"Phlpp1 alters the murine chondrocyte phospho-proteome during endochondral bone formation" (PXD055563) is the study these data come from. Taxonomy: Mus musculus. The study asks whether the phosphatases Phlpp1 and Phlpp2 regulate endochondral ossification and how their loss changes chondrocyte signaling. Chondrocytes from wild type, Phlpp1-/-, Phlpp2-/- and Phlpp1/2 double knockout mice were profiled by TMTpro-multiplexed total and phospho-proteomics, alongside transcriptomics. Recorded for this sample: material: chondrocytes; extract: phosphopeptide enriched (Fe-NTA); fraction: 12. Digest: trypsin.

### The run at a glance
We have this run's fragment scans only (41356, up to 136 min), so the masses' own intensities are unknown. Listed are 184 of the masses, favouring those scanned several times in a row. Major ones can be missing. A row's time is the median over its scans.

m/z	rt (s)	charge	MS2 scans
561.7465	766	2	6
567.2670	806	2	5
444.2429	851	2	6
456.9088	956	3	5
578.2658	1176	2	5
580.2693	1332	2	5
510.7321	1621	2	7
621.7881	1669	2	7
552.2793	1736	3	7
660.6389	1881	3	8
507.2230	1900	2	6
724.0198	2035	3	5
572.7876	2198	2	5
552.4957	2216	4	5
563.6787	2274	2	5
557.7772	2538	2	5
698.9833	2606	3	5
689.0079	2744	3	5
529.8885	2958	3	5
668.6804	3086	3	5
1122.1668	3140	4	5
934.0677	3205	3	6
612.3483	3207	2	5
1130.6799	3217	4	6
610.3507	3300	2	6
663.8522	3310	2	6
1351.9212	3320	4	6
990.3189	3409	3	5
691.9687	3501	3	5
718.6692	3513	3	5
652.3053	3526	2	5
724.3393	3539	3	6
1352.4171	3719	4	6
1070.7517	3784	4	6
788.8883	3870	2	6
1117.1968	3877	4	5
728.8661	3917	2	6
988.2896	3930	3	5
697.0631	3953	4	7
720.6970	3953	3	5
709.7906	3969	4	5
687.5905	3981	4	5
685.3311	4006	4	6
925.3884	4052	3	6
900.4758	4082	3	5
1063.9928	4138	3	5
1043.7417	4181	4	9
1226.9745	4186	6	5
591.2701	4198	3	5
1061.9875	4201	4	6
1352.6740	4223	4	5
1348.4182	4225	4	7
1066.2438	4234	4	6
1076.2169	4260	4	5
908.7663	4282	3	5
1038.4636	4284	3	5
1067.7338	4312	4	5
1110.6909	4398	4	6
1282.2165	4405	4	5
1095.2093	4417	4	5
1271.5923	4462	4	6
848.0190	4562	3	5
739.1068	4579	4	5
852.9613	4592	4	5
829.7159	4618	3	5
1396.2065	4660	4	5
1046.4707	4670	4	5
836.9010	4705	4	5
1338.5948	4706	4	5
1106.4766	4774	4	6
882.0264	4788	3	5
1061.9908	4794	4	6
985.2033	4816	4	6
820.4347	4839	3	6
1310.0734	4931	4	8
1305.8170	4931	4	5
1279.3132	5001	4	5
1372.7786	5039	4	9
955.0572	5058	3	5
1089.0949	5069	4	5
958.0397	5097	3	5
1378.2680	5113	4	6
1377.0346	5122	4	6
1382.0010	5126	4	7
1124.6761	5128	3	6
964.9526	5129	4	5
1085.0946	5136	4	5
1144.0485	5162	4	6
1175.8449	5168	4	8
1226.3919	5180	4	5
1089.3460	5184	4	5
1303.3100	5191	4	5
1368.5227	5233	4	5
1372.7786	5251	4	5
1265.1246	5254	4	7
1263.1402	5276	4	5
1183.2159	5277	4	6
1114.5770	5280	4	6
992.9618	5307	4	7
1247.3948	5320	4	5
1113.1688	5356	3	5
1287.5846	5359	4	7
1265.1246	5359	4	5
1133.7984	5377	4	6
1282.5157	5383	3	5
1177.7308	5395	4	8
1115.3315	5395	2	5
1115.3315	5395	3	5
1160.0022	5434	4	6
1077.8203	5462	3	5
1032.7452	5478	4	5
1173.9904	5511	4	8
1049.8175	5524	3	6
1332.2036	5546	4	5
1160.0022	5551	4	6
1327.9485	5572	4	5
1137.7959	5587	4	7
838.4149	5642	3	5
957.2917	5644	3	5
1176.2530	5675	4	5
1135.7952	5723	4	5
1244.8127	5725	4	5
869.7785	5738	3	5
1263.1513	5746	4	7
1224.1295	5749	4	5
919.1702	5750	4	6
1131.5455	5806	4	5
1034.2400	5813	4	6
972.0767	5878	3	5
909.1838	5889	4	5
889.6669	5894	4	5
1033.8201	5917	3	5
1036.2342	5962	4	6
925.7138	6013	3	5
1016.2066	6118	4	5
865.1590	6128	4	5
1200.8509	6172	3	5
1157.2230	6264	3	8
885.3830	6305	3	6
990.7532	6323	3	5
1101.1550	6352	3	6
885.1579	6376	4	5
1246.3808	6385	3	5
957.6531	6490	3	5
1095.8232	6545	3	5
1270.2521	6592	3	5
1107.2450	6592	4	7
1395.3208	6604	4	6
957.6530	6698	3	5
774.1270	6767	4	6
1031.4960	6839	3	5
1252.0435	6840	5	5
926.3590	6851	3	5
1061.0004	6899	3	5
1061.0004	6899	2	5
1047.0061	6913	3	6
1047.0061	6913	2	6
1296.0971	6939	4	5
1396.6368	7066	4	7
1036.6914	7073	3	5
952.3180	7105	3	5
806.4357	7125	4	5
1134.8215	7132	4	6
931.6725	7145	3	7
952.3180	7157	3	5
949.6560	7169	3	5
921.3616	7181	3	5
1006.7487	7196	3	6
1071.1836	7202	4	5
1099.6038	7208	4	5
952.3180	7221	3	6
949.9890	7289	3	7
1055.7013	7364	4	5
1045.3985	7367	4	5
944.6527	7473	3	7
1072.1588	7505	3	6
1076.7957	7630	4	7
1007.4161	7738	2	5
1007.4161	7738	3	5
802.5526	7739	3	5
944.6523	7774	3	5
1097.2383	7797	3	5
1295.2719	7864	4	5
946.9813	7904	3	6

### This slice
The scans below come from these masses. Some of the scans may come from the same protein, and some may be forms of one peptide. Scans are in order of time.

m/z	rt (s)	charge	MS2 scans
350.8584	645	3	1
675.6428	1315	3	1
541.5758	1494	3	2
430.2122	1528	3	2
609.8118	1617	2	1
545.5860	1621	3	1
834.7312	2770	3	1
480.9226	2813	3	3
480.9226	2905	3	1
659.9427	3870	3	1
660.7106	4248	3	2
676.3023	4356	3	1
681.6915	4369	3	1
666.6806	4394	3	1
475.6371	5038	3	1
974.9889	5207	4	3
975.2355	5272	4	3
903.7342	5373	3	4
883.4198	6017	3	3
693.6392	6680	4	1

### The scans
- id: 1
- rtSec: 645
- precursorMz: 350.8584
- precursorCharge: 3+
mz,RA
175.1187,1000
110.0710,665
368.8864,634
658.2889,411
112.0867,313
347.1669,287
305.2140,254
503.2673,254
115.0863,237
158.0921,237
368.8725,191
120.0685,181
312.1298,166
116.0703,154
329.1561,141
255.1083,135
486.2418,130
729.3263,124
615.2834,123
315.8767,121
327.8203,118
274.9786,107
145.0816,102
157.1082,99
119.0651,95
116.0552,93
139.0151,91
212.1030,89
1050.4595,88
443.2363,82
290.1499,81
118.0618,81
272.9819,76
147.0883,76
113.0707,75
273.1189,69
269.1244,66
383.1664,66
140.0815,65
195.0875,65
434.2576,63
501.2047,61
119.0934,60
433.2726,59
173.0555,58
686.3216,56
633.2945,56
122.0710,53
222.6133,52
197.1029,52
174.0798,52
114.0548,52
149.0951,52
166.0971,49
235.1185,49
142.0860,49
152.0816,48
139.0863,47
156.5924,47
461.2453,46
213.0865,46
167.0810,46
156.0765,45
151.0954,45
Fragment assignments: {"175.1187": "y1+", "347.1669": "y3+", "503.2673": "y4+", "433.2726": "b2+", "157.1082": "y1-H2O+", "158.0921": "y1-NH3+", "273.1189": "y2-NH3+", "329.1561": "y3-H2O+", "486.2418": "y4-NH3+", "658.2889": "y6-NH3+", "112.0867": "immonium R-NH3", "305.2140": "tag ion"}
Putative IDs: {"[TMTpro]-AGDRGDR": "almost certain, 98%"}
From: Eukaryotic translation initiation factor 4 gamma 1 (Eif4g1, Q6NZJ6)

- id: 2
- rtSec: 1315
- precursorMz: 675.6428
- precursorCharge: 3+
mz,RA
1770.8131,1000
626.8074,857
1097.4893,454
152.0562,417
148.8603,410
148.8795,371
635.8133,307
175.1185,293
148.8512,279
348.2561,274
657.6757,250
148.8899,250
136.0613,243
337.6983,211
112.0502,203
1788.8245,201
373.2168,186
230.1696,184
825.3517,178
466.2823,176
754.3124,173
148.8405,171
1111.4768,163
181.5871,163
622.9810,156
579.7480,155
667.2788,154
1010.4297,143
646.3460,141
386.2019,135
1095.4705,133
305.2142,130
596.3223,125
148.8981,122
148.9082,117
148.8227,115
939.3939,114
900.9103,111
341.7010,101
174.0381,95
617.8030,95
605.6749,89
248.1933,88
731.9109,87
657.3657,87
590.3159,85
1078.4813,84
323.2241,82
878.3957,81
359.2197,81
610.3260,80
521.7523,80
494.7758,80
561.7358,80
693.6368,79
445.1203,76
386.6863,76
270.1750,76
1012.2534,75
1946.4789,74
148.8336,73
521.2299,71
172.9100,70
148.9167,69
Fragment assignments: {"175.1185": "y1+", "667.2788": "y6+", "754.3124": "y7+", "825.3517": "y8+", "939.3939": "y9+", "1010.4297": "y10+", "1111.4768": "y11+", "386.6863": "b4++", "337.6983": "b4-H3PO4++", "373.2168": "b5-H3PO4++", "494.7758": "b8-H3PO4++", "305.2142": "tag ion"}
Putative IDs: {"[TMTpro]-GRSS[Phospho]AATANASSASC[Carbamidomethyl]SR": "more likely than not, 70%", "[TMTpro]-GRS[Phospho]SAATANASSASC[Carbamidomethyl]SR": "less likely, 25%"}
From: Cytoskeleton-associated protein 4 (Ckap4, Q8BMK4)

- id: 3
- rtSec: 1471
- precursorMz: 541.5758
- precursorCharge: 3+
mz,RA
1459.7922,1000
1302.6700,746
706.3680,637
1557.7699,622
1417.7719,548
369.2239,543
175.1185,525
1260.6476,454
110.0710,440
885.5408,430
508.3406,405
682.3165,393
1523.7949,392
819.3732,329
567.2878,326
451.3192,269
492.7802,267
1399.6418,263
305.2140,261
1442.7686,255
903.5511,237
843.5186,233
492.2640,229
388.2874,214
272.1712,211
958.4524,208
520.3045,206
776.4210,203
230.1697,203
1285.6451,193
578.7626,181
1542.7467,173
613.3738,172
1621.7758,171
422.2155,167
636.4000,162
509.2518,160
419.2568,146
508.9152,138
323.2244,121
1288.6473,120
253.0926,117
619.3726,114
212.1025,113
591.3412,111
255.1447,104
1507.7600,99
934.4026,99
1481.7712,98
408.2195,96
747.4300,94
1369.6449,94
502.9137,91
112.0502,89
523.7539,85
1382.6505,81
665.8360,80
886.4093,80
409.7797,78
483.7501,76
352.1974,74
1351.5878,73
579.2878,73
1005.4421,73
Fragment assignments: {"175.1185": "y1+", "272.1712": "y2+", "369.2239": "y3+", "419.2568": "b1+", "520.3045": "b2+", "591.3412": "b3+", "706.3680": "b4+", "422.2155": "b5++", "958.4524": "b6+", "255.1447": "y2-NH3+", "352.1974": "y3-NH3+", "567.2878": "y5-H3PO4+", "682.3165": "y6-H3PO4+", "819.3732": "y7-H3PO4+", "934.4026": "y8-H3PO4+", "1005.4421": "y9-H3PO4+", "578.7626": "b8-H3PO4++", "508.9152": "precursor-H3PO4+++", "110.0710": "immonium H", "305.2140": "tag ion", "509.2518": "precursor-H3PO4+++ isotope"}
Putative IDs: {"[TMTpro]-NTADHDES[Phospho]PPR": "almost certain, 99%"}
From: Histone acetyltransferase KAT7 (Kat7, Q5SVQ0)

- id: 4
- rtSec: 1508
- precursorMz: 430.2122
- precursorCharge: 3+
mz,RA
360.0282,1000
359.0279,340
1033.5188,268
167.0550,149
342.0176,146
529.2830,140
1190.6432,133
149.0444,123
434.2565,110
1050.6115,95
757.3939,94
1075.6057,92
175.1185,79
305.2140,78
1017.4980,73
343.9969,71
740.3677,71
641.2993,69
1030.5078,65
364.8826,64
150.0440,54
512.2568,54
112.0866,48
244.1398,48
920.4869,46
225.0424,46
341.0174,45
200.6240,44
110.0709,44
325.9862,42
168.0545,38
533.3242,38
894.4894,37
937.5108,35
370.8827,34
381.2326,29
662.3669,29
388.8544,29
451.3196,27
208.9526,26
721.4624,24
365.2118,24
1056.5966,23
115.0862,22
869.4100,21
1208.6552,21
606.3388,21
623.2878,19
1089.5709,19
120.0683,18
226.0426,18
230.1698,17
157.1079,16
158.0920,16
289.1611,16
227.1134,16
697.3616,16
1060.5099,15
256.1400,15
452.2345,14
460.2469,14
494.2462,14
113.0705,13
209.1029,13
Fragment assignments: {"175.1185": "y1+", "434.2565": "b1+", "533.3242": "b2+", "662.3669": "b3+", "157.1079": "y1-H2O+", "158.0920": "y1-NH3+", "244.1398": "y2-H3PO4+", "200.6240": "y3-H3PO4++", "529.2830": "y4-H3PO4+", "757.3939": "y6-H3PO4+", "112.0866": "immonium R-NH3", "305.2140": "tag ion"}
Putative IDs: {"[TMTpro]-EVEERS[Phospho]R": "highly likely, 90%"}
From: Eukaryotic translation initiation factor 4 gamma 1 (Eif4g1, Q6NZJ6) (or a close relative)

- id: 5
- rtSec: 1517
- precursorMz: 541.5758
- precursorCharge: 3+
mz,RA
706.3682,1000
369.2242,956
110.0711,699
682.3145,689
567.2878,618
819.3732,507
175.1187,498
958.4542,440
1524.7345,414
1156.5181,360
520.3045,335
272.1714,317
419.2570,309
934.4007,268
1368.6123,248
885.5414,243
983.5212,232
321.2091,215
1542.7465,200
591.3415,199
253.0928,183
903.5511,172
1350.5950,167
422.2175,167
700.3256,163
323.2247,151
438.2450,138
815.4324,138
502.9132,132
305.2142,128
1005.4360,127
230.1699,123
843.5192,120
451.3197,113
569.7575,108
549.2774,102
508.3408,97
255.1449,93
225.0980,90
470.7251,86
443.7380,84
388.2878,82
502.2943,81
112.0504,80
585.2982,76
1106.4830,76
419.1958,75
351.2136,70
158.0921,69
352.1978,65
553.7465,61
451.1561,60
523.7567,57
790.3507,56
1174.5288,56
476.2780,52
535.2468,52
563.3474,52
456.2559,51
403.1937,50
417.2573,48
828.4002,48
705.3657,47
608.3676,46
The same precursor as scan 3. Shared peaks include scan 3's b2+, b3+, b4+, b5++, b6+, y1+, y2+ and y3+.
Fragment assignments: {"175.1187": "y1+", "272.1714": "y2+", "369.2242": "y3+", "419.2570": "b1+", "520.3045": "b2+", "591.3415": "b3+", "706.3682": "b4+", "422.2175": "b5++", "958.4542": "b6+", "158.0921": "y1-NH3+", "255.1449": "y2-NH3+", "351.2136": "y3-H2O+", "352.1978": "y3-NH3+", "438.2450": "y4-H3PO4+", "567.2878": "y5-H3PO4+", "682.3145": "y6-H3PO4+", "819.3732": "y7-H3PO4+", "934.4007": "y8-H3PO4+", "1005.4360": "y9-H3PO4+", "1106.4830": "y10-H3PO4+", "553.7465": "y10-H3PO4++", "502.2943": "b2-H2O+", "470.7251": "b6-H2O++", "535.2468": "b7-H2O++", "1156.5181": "b8-H3PO4+", "563.3474": "a3+", "225.0980": "DH-CO internal", "253.0928": "DH internal", "110.0711": "immonium H", "305.2142": "tag ion"}
Putative IDs: {"[TMTpro]-NTADHDES[Phospho]PPR": "almost certain, 99%"}
From: Histone acetyltransferase KAT7 (Kat7, Q5SVQ0)

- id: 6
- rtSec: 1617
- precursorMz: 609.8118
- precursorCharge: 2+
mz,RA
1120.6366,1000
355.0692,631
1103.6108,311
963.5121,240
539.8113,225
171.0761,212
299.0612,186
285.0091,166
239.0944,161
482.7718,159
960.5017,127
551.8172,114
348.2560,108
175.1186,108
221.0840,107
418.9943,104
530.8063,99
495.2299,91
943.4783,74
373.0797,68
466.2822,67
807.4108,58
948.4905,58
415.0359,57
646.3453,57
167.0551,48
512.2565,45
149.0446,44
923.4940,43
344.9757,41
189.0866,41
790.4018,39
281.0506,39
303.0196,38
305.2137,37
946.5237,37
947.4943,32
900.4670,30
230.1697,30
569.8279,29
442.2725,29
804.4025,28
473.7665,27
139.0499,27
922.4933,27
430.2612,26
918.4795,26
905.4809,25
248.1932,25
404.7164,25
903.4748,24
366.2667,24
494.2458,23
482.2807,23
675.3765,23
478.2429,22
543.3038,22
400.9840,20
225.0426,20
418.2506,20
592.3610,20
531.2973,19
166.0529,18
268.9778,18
Fragment assignments: {"175.1186": "y1+", "592.3610": "b3+", "946.5237": "b6-H3PO4+", "473.7665": "b6-H3PO4++", "305.2137": "tag ion"}
Putative IDs: {"[TMTpro]-SSLS[Phospho]RER": "more likely than not, 75%", "[TMTpro]-S[Phospho]SLSRER": "less likely, 10%"}
From: Eukaryotic translation initiation factor 4 gamma 1 (Eif4g1, Q6NZJ6)

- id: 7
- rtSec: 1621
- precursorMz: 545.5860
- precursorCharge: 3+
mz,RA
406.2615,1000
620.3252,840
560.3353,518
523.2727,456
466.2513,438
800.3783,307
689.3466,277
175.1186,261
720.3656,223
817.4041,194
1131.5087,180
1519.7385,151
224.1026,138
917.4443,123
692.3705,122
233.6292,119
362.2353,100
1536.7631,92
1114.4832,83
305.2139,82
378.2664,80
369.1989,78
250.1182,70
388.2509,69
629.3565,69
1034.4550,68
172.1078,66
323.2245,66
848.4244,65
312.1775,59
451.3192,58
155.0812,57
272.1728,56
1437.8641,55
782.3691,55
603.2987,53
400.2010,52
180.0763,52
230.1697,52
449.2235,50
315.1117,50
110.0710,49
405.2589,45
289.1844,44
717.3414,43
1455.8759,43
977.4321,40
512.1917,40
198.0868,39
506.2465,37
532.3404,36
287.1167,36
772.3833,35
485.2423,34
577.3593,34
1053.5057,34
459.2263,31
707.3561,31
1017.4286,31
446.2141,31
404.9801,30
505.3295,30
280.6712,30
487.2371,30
Fragment assignments: {"175.1186": "y1+", "312.1775": "y2+", "369.1989": "y3+", "466.2513": "y4+", "233.6292": "y4++", "523.2727": "y5+", "620.3252": "y6+", "406.2615": "b1+", "560.3353": "b3+", "720.3656": "b4+", "848.4244": "b5+", "449.2235": "y4-NH3+", "506.2465": "y5-NH3+", "603.2987": "y6-NH3+", "689.3466": "y7-H3PO4+", "817.4041": "y8-H3PO4+", "977.4321": "y9-H3PO4+", "1034.4550": "y10-H3PO4+", "1131.5087": "y11-H3PO4+", "917.4443": "b6-H3PO4+", "378.2664": "a1+", "532.3404": "a3+", "692.3705": "a4+", "155.0812": "PG internal", "315.1117": "PGC[Carbamidomethyl] internal", "446.2141": "PGPGH internal", "110.0710": "immonium H", "305.2139": "tag ion"}
Putative IDs: {"[TMTpro]-TPGC[Carbamidomethyl]QS[Phospho]PGPGHR": "almost certain, 99%"}
From: Axin-1 (Axin1, O35625)

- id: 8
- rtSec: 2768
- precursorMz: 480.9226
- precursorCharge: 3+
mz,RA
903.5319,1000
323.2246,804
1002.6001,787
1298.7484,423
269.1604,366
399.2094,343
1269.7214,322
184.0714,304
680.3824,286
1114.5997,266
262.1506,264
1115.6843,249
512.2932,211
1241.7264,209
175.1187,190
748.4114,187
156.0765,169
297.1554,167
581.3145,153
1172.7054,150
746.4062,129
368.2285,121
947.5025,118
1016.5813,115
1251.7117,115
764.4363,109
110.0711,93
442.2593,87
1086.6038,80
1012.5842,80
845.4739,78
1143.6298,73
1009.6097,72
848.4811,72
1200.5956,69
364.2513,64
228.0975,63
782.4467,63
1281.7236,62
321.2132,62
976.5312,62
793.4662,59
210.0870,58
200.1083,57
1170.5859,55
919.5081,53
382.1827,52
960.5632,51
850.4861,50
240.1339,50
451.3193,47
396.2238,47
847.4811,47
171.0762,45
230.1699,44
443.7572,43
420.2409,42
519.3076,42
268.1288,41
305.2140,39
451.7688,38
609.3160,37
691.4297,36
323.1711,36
Fragment assignments: {"175.1187": "y1+", "262.1506": "y2+", "399.2094": "y3+", "200.1083": "y3++", "512.2932": "y4+", "382.1827": "y3-NH3+", "581.3145": "y5-H3PO4+", "680.3824": "y6-H3PO4+", "793.4662": "y7-H3PO4+", "850.4861": "y8-H3PO4+", "110.0711": "immonium H", "305.2140": "tag ion"}
Putative IDs: {"[TMTpro]-TSGLVS[Phospho]LHSR": "highly likely, 95%"}
From: cGMP-dependent protein kinase 2 (Prkg2, Q61410)

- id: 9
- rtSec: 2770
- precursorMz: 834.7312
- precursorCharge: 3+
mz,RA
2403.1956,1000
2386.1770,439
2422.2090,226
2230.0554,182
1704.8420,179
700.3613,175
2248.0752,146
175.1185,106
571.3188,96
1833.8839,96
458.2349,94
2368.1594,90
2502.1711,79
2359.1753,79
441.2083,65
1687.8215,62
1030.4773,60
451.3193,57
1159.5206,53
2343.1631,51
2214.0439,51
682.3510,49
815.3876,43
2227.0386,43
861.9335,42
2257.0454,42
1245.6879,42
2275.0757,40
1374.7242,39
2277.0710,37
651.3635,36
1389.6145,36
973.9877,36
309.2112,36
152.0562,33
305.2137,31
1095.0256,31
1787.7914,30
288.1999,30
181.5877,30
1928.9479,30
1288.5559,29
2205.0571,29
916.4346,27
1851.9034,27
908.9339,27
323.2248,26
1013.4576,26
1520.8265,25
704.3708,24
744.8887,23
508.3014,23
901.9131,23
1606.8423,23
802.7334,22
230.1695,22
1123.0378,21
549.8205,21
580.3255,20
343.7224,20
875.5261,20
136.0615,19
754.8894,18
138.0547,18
Fragment assignments: {"175.1185": "y1+", "458.2349": "y4+", "571.3188": "y5+", "700.3613": "y6+", "815.3876": "y7+", "916.4346": "y8+", "1030.4773": "y9+", "1159.5206": "y10+", "1288.5559": "y11+", "1389.6145": "y12+", "309.2112": "b2++", "901.9131": "b12++", "441.2083": "y4-NH3+", "682.3510": "y6-H2O+", "1013.4576": "y9-NH3+", "1787.7914": "y16-H3PO4+", "343.7224": "b3-H3PO4++", "508.3014": "b6-H3PO4++", "1245.6879": "b8-H3PO4+", "1374.7242": "b9-H3PO4+", "744.8887": "b10-H3PO4++", "1704.8420": "b12-H3PO4+", "1833.8839": "b13-H3PO4+", "973.9877": "b14-H3PO4++", "2502.1711": "precursor+", "305.2137": "tag ion"}
Putative IDs: {"[TMTpro]-RRS[Phospho]ISETEENTDELPGER": "highly likely, 90%", "[TMTpro]-RRSIS[Phospho]ETEENTDELPGER": "less likely, 10%"}
From: E3 ubiquitin-protein ligase Mdm2 (Mdm2, P23804)

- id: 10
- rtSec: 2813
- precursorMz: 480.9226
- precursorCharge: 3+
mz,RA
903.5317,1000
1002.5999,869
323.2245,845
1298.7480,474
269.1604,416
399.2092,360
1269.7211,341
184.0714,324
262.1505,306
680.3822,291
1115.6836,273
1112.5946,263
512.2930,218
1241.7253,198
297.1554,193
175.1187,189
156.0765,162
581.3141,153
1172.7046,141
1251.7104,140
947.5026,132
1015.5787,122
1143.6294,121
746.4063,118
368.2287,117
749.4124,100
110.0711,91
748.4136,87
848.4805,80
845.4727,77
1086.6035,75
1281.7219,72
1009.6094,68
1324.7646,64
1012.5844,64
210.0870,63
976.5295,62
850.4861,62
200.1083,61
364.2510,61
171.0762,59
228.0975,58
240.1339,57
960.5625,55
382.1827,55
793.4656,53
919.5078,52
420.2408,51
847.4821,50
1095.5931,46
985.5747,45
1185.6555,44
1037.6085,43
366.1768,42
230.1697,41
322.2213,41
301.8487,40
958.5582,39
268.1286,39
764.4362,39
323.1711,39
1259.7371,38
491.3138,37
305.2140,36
Same precursor as scan 8. The peaks in common include scan 8's y1+, y2+, y3+, y3++ and y4+.
Fragment assignments: {"175.1187": "y1+", "262.1505": "y2+", "399.2092": "y3+", "200.1083": "y3++", "512.2930": "y4+", "382.1827": "y3-NH3+", "581.3141": "y5-H3PO4+", "680.3822": "y6-H3PO4+", "793.4656": "y7-H3PO4+", "850.4861": "y8-H3PO4+", "110.0711": "immonium H", "305.2140": "tag ion"}
Putative IDs: {"[TMTpro]-TSGLVS[Phospho]LHSR": "almost certain, 98%"}
From: cGMP-dependent protein kinase 2 (Prkg2, Q61410)

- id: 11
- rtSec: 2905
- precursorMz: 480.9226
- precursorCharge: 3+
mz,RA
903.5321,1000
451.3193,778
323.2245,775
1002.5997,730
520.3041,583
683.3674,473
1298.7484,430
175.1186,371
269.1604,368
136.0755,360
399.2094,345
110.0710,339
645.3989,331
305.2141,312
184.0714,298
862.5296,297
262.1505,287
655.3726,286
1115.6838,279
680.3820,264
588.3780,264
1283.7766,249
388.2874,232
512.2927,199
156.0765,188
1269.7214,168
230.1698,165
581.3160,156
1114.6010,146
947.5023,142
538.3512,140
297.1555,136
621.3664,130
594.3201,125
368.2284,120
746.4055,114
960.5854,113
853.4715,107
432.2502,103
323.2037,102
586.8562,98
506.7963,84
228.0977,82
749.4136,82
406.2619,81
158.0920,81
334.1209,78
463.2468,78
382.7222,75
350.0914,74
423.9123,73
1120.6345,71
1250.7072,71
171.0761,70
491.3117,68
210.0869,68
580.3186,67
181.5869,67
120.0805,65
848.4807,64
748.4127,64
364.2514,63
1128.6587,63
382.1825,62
Same precursor as scan 8, but 2 min later. Recurring here: that scan's y1+, y2+, y3+ and y4+.
Fragment assignments: {"175.1186": "y1+", "262.1505": "y2+", "399.2094": "y3+", "512.2927": "y4+", "406.2619": "b1+", "158.0920": "y1-NH3+", "382.1825": "y3-NH3+", "581.3160": "y5-H3PO4+", "680.3820": "y6-H3PO4+", "110.0710": "immonium H", "305.2141": "tag ion"}
Putative IDs: {"[TMTpro]-TSGLVS[Phospho]LHSR": "more likely than not, 75%", "[TMTpro]-TS[Phospho]GLVSLHSR": "less likely, 20%"}
From: cGMP-dependent protein kinase 2 (Prkg2, Q61410)

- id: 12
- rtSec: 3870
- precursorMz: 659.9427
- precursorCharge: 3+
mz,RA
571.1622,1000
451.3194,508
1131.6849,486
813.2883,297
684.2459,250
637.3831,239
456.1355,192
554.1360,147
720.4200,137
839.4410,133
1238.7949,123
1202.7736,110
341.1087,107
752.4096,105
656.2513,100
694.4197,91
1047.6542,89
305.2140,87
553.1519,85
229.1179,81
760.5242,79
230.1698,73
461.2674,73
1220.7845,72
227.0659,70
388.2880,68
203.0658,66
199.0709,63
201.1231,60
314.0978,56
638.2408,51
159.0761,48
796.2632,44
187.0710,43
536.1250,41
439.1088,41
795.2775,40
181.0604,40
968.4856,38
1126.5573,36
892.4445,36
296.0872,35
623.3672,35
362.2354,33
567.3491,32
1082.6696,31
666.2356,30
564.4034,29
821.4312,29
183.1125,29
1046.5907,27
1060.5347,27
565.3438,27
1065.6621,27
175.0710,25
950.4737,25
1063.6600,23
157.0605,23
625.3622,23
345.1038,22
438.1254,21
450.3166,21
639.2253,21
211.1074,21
Fragment assignments: {"451.3194": "y1+", "637.3831": "y3+", "752.4096": "y4+", "839.4410": "y5+", "968.4856": "y6+", "821.4312": "y5-H2O+", "950.4737": "y6-H2O+", "227.0659": "b2-H3PO4+", "341.1087": "b3-H3PO4+", "456.1355": "b4-H3PO4+", "571.1622": "b5-H3PO4+", "684.2459": "b6-H3PO4+", "813.2883": "b7-H3PO4+", "159.0761": "DA-CO internal", "175.0710": "SD-CO internal", "187.0710": "DA internal", "201.1231": "DI-CO internal", "203.0658": "SD internal", "229.1179": "DI internal", "345.1038": "DND internal", "305.2140": "tag ion"}
Putative IDs: {"[Acetyl]-S[Phospho]DNDDIEVESDADK[TMTpro]": "almost certain, 99%"}
From: Isoform 2 of Protein max (Max, P28574-2)

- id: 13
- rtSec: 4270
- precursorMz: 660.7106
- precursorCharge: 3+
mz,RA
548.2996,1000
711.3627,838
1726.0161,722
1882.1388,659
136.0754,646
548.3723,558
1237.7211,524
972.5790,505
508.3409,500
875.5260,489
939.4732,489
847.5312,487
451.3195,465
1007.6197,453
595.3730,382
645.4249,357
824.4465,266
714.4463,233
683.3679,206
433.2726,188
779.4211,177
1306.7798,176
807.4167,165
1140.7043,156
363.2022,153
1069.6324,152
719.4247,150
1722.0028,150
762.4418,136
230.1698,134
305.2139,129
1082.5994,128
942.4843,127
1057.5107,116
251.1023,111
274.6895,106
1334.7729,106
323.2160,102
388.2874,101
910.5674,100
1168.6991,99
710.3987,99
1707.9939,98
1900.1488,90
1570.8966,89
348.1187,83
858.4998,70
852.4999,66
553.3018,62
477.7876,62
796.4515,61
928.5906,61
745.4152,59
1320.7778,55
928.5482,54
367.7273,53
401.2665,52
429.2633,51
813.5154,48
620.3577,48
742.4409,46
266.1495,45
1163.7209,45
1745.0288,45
Fragment assignments: {"451.3195": "y1+", "548.3723": "y2+", "274.6895": "y2++", "645.4249": "y3+", "323.2160": "y3++", "553.3018": "y7++", "762.4418": "b4+", "875.5260": "b5+", "972.5790": "b6+", "1069.6324": "b7+", "1168.6991": "b8+", "714.4463": "y4-H3PO4+", "813.5154": "y5-H3PO4+", "910.5674": "y6-H3PO4+", "1007.6197": "y7-H3PO4+", "745.4152": "b4-NH3+", "858.4998": "b5-NH3+", "429.2633": "b5-H2O++", "477.7876": "b6-H2O++", "1237.7211": "b9-H3PO4+", "1334.7729": "b10-H3PO4+", "847.5312": "a5+", "1140.7043": "a8+", "305.2139": "tag ion"}
Putative IDs: {"[TMTpro]-REATLPPVS[Phospho]PPK[TMTpro]": "almost certain, 99%"}
From: Eukaryotic translation initiation factor 4 gamma 1 (Eif4g1, Q6NZJ6)

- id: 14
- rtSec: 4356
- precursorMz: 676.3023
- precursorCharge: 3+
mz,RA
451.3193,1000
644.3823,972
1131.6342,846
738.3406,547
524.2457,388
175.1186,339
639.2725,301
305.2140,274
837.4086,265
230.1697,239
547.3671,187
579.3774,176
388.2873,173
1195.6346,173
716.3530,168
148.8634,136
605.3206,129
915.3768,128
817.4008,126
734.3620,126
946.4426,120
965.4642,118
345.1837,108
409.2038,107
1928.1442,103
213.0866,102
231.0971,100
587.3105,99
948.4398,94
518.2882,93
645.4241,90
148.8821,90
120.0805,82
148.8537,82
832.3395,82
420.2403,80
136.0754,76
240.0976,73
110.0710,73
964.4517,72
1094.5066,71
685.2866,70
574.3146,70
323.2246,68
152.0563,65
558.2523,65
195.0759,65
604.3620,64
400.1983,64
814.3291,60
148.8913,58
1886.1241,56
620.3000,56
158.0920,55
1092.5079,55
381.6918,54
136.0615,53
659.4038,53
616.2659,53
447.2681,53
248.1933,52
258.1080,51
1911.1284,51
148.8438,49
Fragment assignments: {"175.1186": "y1+", "524.2457": "y4+", "639.2725": "y5+", "738.3406": "y6+", "837.4086": "y7+", "965.4642": "y8+", "1094.5066": "y9+", "616.2659": "b3+", "832.3395": "b5+", "158.0920": "y1-NH3+", "948.4398": "y8-NH3+", "518.2882": "b3-H3PO4+", "605.3206": "b4-H3PO4+", "685.2866": "b4-H2O+", "734.3620": "b5-H3PO4+", "814.3291": "b5-H2O+", "915.3768": "b6-H2O+", "964.4517": "b7-H3PO4+", "1092.5079": "b8-H3PO4+", "120.0805": "immonium F", "305.2140": "tag ion"}
Putative IDs: {"[TMTpro]-SS[Phospho]GSETEQVVDFSDR": "about even, 60%", "[TMTpro]-S[Phospho]SGSETEQVVDFSDR": "about even, 40%"}
From: Histone acetyltransferase KAT7 (Kat7, Q5SVQ0)

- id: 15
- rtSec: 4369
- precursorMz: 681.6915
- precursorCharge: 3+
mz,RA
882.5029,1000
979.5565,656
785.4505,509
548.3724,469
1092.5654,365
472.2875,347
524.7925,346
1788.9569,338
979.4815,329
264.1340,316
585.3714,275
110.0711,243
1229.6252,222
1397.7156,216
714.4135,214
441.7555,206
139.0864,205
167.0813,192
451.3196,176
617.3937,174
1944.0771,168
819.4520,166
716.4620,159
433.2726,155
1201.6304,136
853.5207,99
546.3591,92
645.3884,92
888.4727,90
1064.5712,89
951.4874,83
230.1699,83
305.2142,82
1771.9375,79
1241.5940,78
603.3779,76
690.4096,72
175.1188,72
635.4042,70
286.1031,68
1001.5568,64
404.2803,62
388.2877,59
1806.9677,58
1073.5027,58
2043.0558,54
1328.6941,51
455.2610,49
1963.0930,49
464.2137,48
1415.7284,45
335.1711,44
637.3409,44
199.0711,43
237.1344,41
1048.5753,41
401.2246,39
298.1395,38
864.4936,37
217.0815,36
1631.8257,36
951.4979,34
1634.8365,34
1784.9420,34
Fragment assignments: {"451.3196": "y1+", "548.3724": "y2+", "951.4979": "y5+", "433.2726": "b1+", "546.3591": "b2+", "603.3779": "b3+", "690.4096": "b4+", "819.4520": "b5+", "979.4815": "b6+", "1092.5654": "b7+", "1229.6252": "b8+", "1328.6941": "b9+", "617.3937": "y3-H3PO4+", "716.4620": "y4-H3PO4+", "853.5207": "y5-H3PO4+", "585.3714": "b3-H2O+", "1397.7156": "b10-H3PO4+", "951.4874": "a6+", "1064.5712": "a7+", "1201.6304": "a8+", "2043.0558": "precursor+", "110.0711": "immonium H", "305.2142": "tag ion"}
Putative IDs: {"[TMTpro]-QLGSEC[Carbamidomethyl]LHVS[Phospho]PK[TMTpro]": "almost certain, 99%"}
From: Acyl-coenzyme A thioesterase 1 (Acot1, O55137)

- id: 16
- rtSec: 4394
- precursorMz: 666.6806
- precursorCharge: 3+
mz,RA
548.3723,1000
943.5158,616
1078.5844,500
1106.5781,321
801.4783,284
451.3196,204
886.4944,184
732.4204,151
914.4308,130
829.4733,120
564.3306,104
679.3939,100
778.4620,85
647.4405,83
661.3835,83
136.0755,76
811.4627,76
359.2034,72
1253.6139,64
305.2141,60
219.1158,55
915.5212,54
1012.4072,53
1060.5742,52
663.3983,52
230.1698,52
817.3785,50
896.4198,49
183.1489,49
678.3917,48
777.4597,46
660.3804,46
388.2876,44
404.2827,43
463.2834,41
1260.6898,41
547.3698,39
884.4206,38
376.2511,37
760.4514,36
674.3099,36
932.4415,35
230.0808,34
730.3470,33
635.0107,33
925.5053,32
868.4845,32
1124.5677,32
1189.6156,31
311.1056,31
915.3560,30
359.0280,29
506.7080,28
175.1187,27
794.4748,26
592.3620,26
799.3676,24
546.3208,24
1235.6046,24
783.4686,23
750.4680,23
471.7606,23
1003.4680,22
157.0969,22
Fragment assignments: {"451.3196": "y1+", "548.3723": "y2+", "647.4405": "y3+", "794.4748": "y4+", "376.2511": "b1+", "463.2834": "b2+", "564.3306": "b3+", "663.3983": "b4+", "546.3208": "b3-H2O+", "732.4204": "b5-H3PO4+", "829.4733": "b6-H3PO4+", "886.4944": "b7-H3PO4+", "943.5158": "b8-H3PO4+", "1106.5781": "b9-H3PO4+", "1253.6139": "b10-H3PO4+", "311.1056": "YM[Oxidation] internal", "136.0755": "immonium Y", "305.2141": "tag ion"}
Putative IDs: {"[TMTpro]-ASTVS[Phospho]PGGYM[Oxidation]VPK[TMTpro]": "almost certain, 99%"}
From: Transcription factor Gibbin (Ahdc1, Q6PAL7)

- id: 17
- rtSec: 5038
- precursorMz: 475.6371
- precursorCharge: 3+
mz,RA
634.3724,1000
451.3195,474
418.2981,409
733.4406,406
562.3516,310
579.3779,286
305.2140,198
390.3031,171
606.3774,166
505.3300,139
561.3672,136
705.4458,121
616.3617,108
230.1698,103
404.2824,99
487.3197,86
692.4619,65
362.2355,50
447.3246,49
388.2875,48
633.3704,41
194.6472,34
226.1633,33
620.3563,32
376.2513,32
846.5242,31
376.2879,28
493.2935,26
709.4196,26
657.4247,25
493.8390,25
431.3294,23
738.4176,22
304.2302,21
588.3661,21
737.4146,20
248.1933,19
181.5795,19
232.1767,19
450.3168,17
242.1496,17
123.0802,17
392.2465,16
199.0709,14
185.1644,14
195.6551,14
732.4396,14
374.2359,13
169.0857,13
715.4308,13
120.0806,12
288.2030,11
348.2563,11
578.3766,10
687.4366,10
Fragment assignments: {"451.3195": "y1+", "226.1633": "y1++", "579.3779": "y2+", "692.4619": "y3+", "418.2981": "b1+", "505.3300": "b2+", "634.3724": "b3+", "733.4406": "b4+", "846.5242": "b5+", "561.3672": "y2-H2O+", "562.3516": "y2-NH3+", "487.3197": "b2-H2O+", "616.3617": "b3-H2O+", "715.4308": "b4-H2O+", "390.3031": "a1+", "606.3774": "a3+", "705.4458": "a4+", "242.1496": "LQ internal", "305.2140": "tag ion"}
Putative IDs: {"[TMTpro]-ISEVLQK[TMTpro]": "almost certain, 99%"}
From: Cytoskeleton-associated protein 4 (Ckap4, Q8BMK4)

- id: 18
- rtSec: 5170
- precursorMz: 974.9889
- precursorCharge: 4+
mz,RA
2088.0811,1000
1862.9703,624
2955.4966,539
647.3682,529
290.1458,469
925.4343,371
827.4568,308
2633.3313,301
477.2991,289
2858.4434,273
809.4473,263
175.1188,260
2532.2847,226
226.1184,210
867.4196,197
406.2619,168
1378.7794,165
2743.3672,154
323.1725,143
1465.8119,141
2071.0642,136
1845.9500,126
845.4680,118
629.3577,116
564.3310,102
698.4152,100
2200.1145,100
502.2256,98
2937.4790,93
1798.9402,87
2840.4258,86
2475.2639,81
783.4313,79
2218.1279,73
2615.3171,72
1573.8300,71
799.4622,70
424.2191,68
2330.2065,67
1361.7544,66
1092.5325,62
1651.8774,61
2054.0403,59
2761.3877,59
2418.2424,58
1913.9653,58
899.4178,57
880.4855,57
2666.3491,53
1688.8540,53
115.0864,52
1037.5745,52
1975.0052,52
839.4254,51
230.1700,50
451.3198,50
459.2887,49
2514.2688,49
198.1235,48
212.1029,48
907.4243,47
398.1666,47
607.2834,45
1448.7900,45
Fragment assignments: {"175.1188": "y1+", "290.1458": "y2+", "502.2256": "y4+", "1378.7794": "y12+", "1465.8119": "y13+", "1651.8774": "y15+", "1862.9703": "y17+", "2088.0811": "y19+", "2330.2065": "y21+", "406.2619": "b1+", "477.2991": "b2+", "564.3310": "b3+", "1037.5745": "y9-NH3+", "1361.7544": "y12-NH3+", "1448.7900": "y13-NH3+", "1845.9500": "y17-NH3+", "2071.0642": "y19-NH3+", "2200.1145": "y20-NH3+", "2514.2688": "y24-NH3+", "2615.3171": "y25-NH3+", "2743.3672": "y26-NH3+", "2840.4258": "y27-NH3+", "2937.4790": "y28-NH3+", "459.2887": "b2-H2O+", "647.3682": "b4-H3PO4+", "845.4680": "b6-H3PO4+", "925.4343": "b6-H2O+", "198.1235": "PQ-CO internal", "212.1029": "PN internal", "226.1184": "PQ internal", "323.1725": "PPQ internal", "398.1666": "PNGE internal", "424.2191": "TPPQ internal"}
Putative IDs: {"[TMTpro]-TAST[Phospho]PTPPQTGGSLEPQPNGESPQVAVIIRPDDR": "highly likely, 90%"}
From: Eukaryotic translation initiation factor 4 gamma 1 (Eif4g1, Q6NZJ6)

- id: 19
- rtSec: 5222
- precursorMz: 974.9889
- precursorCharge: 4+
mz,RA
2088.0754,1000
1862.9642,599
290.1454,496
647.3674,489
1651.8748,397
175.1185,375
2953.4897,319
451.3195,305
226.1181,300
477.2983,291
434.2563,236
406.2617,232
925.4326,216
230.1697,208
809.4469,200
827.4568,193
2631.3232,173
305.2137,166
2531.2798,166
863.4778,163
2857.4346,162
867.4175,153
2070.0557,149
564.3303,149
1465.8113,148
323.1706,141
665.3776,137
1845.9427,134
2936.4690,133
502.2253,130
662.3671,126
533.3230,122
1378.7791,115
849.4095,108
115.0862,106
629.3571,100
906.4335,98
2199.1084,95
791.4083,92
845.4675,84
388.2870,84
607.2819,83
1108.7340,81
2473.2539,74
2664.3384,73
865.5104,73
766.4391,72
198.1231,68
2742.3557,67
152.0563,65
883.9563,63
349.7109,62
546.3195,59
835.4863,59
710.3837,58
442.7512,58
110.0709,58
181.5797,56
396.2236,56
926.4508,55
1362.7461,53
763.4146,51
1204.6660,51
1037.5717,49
Fragment assignments: {"175.1185": "y1+", "290.1454": "y2+", "502.2253": "y4+", "442.7512": "y7++", "1378.7791": "y12+", "1465.8113": "y13+", "1651.8748": "y15+", "1862.9642": "y17+", "2088.0754": "y19+", "2531.2798": "y24+", "406.2617": "b1+", "477.2983": "b2+", "564.3303": "b3+", "665.3776": "b4+", "863.4778": "b6+", "1037.5717": "y9-NH3+", "1845.9427": "y17-NH3+", "2070.0557": "y19-H2O+", "2199.1084": "y20-H2O+", "2742.3557": "y26-H3PO4+", "2936.4690": "y28-H3PO4+", "546.3195": "b3-H2O+", "647.3674": "b4-H2O+", "845.4675": "b6-H2O+", "835.4863": "a6+", "198.1231": "PQ-CO internal", "226.1181": "PQ internal", "323.1706": "PPQ internal", "396.2236": "PQVA internal", "305.2137": "tag ion"}
Putative IDs: {"[TMTpro]-TASTPTPPQT[Phospho]GGSLEPQPNGESPQVAVIIRPDDR": "about even, 45%", "[TMTpro]-TASTPT[Phospho]PPQTGGSLEPQPNGESPQVAVIIRPDDR": "less likely, 20%", "[TMTpro]-TASTPTPPQTGGS[Phospho]LEPQPNGESPQVAVIIRPDDR": "less likely, 15%"}
From: Eukaryotic translation initiation factor 4 gamma 1 (Eif4g1, Q6NZJ6)

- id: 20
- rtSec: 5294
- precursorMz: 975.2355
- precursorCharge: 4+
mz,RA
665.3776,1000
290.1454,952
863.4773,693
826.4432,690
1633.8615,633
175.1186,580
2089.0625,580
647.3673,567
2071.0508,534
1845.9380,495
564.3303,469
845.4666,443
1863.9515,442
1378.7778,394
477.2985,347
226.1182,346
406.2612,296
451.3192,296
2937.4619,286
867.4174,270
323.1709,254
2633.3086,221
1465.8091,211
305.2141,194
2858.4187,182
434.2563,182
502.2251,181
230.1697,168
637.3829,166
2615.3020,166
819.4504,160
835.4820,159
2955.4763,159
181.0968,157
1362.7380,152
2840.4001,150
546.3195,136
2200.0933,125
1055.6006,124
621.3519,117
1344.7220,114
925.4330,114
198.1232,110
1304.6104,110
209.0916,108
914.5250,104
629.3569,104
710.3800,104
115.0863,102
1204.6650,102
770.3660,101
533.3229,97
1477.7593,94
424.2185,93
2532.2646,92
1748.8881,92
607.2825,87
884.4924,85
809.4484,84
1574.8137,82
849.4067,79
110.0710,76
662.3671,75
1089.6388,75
Against scan 18, the neutral mass is about 0.99 Da heavier. Recurring here: that scan's b1+, b2+, b3+, y1+, y2+, y4+, y12+ and y13+. Shifted by that mass: that scan's y17+ to 1863.9515, y19+ to 2089.0625.
Fragment assignments: {"175.1186": "y1+", "290.1454": "y2+", "502.2251": "y4+", "884.4924": "y7+", "1378.7778": "y12+", "1465.8091": "y13+", "826.4432": "y15++", "1863.9515": "y17+", "2089.0625": "y19+", "2532.2646": "y24+", "406.2612": "b1+", "477.2985": "b2+", "564.3303": "b3+", "665.3776": "b4+", "863.4773": "b6+", "1633.8615": "y15-H2O+", "1748.8881": "y16-H2O+", "1845.9380": "y17-H2O+", "2071.0508": "y19-H2O+", "2200.0933": "y20-H2O+", "2615.3020": "y25-H3PO4+", "2840.4001": "y27-H3PO4+", "2937.4619": "y28-H3PO4+", "546.3195": "b3-H2O+", "647.3673": "b4-H2O+", "845.4666": "b6-H2O+", "637.3829": "a4+", "835.4820": "a6+", "198.1232": "PQ-CO internal", "226.1182": "PQ internal", "323.1709": "PPQ internal", "424.2185": "TPPQ internal", "305.2141": "tag ion"}
Putative IDs: {"[TMTpro]-TASTPTPPQT[Phospho]GGSLEPQPN[Deamidated]GESPQVAVIIRPDDR": "highly likely, 90%"}
From: Eukaryotic translation initiation factor 4 gamma 1 (Eif4g1, Q6NZJ6)

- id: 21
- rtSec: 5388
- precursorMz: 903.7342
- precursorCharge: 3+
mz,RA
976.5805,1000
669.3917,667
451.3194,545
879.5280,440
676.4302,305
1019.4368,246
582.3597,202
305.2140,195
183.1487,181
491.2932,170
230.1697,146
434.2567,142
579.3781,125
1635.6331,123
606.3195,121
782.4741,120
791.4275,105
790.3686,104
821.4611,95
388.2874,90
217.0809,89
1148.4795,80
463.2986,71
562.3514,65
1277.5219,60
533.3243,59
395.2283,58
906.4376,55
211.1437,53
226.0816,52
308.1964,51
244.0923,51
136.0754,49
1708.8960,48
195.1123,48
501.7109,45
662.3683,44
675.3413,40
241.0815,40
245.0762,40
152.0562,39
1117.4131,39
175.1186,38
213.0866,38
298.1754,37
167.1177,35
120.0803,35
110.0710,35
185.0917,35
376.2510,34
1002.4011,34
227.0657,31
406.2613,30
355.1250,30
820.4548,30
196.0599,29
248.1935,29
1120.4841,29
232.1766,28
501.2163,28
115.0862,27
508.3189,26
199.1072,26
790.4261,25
Fragment assignments: {"451.3194": "y1+", "582.3597": "y2+", "669.3917": "y3+", "782.4741": "y4+", "879.5280": "y5+", "976.5805": "y6+", "491.2932": "b1+", "606.3195": "b2+", "1117.4131": "b6+", "675.3413": "b3-H3PO4+", "790.3686": "b4-H3PO4+", "1019.4368": "b6-H3PO4+", "1148.4795": "b7-H3PO4+", "1277.5219": "b8-H3PO4+", "1635.6331": "b11-H3PO4+", "463.2986": "a1+", "167.1177": "PP-CO internal", "183.1487": "PI-CO internal", "185.0917": "DP-CO internal", "195.1123": "PP internal", "211.1437": "PI internal", "213.0866": "DP internal", "217.0809": "DE-CO internal", "226.0816": "EN-H2O internal", "227.0657": "DE-H2O internal", "244.0923": "EN internal", "245.0762": "DE internal", "298.1754": "PIS internal", "308.1964": "PPI internal", "395.2283": "PPIS internal", "305.2140": "tag ion"}
Putative IDs: {"[TMTpro]-WDS[Phospho]DNDEENEDPPISMK[TMTpro]": "almost certain, 99%"}
From: DmX-like protein 1 (Dmxl1, Q6PNC0)

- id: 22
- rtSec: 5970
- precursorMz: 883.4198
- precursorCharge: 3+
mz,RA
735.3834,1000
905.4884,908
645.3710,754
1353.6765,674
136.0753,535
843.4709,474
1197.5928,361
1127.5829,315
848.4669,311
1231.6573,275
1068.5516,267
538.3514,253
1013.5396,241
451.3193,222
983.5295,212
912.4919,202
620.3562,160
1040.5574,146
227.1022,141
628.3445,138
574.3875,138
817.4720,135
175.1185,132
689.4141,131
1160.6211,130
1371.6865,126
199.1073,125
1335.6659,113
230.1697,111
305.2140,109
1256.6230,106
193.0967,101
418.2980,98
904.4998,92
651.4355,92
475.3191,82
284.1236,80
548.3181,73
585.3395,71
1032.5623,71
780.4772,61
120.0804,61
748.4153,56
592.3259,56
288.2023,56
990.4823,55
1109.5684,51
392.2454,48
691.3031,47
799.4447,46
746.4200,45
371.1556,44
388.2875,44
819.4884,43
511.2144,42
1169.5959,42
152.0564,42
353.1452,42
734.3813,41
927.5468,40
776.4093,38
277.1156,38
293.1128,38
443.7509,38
Fragment assignments: {"175.1185": "y1+", "288.2023": "y2+", "548.3181": "y4+", "645.3710": "y5+", "746.4200": "y6+", "843.4709": "y7+", "392.2454": "b1+", "620.3562": "b3+", "735.3834": "b4+", "848.4669": "b5+", "905.4884": "b6+", "1068.5516": "b7+", "1197.5928": "b8+", "628.3445": "y5-NH3+", "912.4919": "y8-H3PO4+", "983.5295": "y9-H3PO4+", "1127.5829": "y11-H3PO4+", "1256.6230": "y12-H3PO4+", "1353.6765": "y13-H3PO4+", "1040.5574": "a7+", "1169.5959": "a8+", "199.1073": "PT internal", "227.1022": "EP internal", "284.1236": "PEG internal", "293.1128": "YE internal", "371.1556": "PEGS internal", "136.0753": "immonium Y", "305.2140": "tag ion"}
Putative IDs: {"[TMTpro]-SDLDLGYEPEGSAS[Phospho]PTPPYLR": "almost certain, 99%"}
From: Axin-1 (Axin1, O35625)
Probably co-isolated: [TMTpro]-GIVDQSQQAYQEAFEISK[TMTpro] (3+), giving y1+ 451.3193, b2+ 475.3191, y2+ 538.3514, b3+ 574.3875, y3+ 651.4355, b4+ 689.4141, y4+ 780.4772, b5+ 817.4720, b6+ 904.4998, y5+ 927.5468, b7+ 1032.5623, b8+ 1160.6211, b9+ 1231.6573

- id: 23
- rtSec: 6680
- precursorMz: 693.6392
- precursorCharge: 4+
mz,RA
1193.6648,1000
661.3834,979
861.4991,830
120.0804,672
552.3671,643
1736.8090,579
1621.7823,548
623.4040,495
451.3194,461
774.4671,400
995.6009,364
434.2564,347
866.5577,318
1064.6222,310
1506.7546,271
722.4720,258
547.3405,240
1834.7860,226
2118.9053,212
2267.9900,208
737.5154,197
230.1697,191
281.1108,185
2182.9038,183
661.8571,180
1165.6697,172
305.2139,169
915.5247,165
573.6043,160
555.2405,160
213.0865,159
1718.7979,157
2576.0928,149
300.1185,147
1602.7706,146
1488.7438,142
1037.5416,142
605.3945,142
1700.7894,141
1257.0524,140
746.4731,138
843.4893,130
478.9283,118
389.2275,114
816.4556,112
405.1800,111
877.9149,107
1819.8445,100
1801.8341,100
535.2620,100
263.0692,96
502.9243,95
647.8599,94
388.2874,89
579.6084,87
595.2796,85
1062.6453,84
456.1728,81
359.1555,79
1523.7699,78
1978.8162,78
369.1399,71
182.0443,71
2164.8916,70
Fragment assignments: {"451.3194": "y1+", "552.3671": "y2+", "623.4040": "y3+", "722.4720": "y4+", "434.2564": "b1+", "547.3405": "b2+", "661.3834": "b3+", "774.4671": "b4+", "861.4991": "b5+", "605.3945": "y3-H2O+", "1062.6453": "y8-CH4SO+", "843.4893": "b5-H2O+", "746.4731": "a4+", "300.1185": "SPD internal", "405.1800": "SGLM[Oxidation] internal", "305.2139": "tag ion"}
Putative IDs: {"[TMTpro]-EINLSPDSSSVIVSGLM[Oxidation]VATK[TMTpro]": "highly likely, 90%"}
From: Fibronectin (Fn1, P11276)

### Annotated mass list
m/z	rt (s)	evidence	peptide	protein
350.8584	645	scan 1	[TMTpro]-AGDRGDR	Eif4g1
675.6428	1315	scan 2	[TMTpro]-GRSS[Phospho]AATANASSASC[Carbamidomethyl]SR (site uncertain)	Ckap4
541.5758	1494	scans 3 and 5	[TMTpro]-NTADHDES[Phospho]PPR	Kat7
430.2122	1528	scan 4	[TMTpro]-EVEERS[Phospho]R	Eif4g1 (or a close relative)
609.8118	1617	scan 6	[TMTpro]-SSLS[Phospho]RER (site uncertain)	Eif4g1
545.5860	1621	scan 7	[TMTpro]-TPGC[Carbamidomethyl]QS[Phospho]PGPGHR	Axin1
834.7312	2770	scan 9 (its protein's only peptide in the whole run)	[TMTpro]-RRS[Phospho]ISETEENTDELPGER (site uncertain)	Mdm2 (rests on one peptide)
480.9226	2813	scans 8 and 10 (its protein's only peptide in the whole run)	[TMTpro]-TSGLVS[Phospho]LHSR	Prkg2 (rests on one peptide)
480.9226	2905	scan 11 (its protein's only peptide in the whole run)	[TMTpro]-TSGLVS[Phospho]LHSR (site uncertain)	Prkg2 (rests on one peptide)
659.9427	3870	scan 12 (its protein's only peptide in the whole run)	[Acetyl]-S[Phospho]DNDDIEVESDADK[TMTpro]	Max (rests on one peptide)
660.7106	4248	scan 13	[TMTpro]-REATLPPVS[Phospho]PPK[TMTpro]	Eif4g1
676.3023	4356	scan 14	[TMTpro]-SS[Phospho]GSETEQVVDFSDR (site uncertain)	Kat7
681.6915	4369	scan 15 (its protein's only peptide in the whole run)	[TMTpro]-QLGSEC[Carbamidomethyl]LHVS[Phospho]PK[TMTpro]	Acot1 (rests on one peptide)
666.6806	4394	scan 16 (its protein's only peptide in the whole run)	[TMTpro]-ASTVS[Phospho]PGGYM[Oxidation]VPK[TMTpro]	Ahdc1 (rests on one peptide)
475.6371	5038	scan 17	[TMTpro]-ISEVLQK[TMTpro]	Ckap4
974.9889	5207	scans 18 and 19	[TMTpro]-TAST[Phospho]PTPPQTGGSLEPQPNGESPQVAVIIRPDDR	Eif4g1
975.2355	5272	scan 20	[TMTpro]-TASTPTPPQT[Phospho]GGSLEPQPN[Deamidated]GESPQVAVIIRPDDR	Eif4g1
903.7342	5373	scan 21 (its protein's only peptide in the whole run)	[TMTpro]-WDS[Phospho]DNDEENEDPPISMK[TMTpro]	Dmxl1 (rests on one peptide)
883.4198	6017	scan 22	[TMTpro]-SDLDLGYEPEGSAS[Phospho]PTPPYLR	Axin1
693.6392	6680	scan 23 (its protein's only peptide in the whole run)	[TMTpro]-EINLSPDSSSVIVSGLM[Oxidation]VATK[TMTpro]	Fn1 (rests on one peptide)

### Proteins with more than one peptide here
- Scans 1, 4, 6, 13, 18, 19 and 20: 5 peptides of Eukaryotic translation initiation factor 4 gamma 1 (Eif4g1, Q6NZJ6). These scans cover residues 209-242, 1146-1152, 1156-1162, 1191-1197 and 1223-1234 of its 1600 residues. 1 of the peptides could also come from a close relative.
- Scans 2 and 17: 2 peptides of Cytoskeleton-associated protein 4 (Ckap4, Q8BMK4). These scans cover residues 65-81 and 179-185 of its 575 residues.
- Scans 3, 5 and 14: 2 peptides of Histone acetyltransferase KAT7 (Kat7, Q5SVQ0). These scans cover residues 101-115 and 119-129 of its 613 residues.
- Scans 7 and 22: 2 peptides of Axin-1 (Axin1, O35625). These scans cover residues 64-84 and 480-491 of its 863 residues.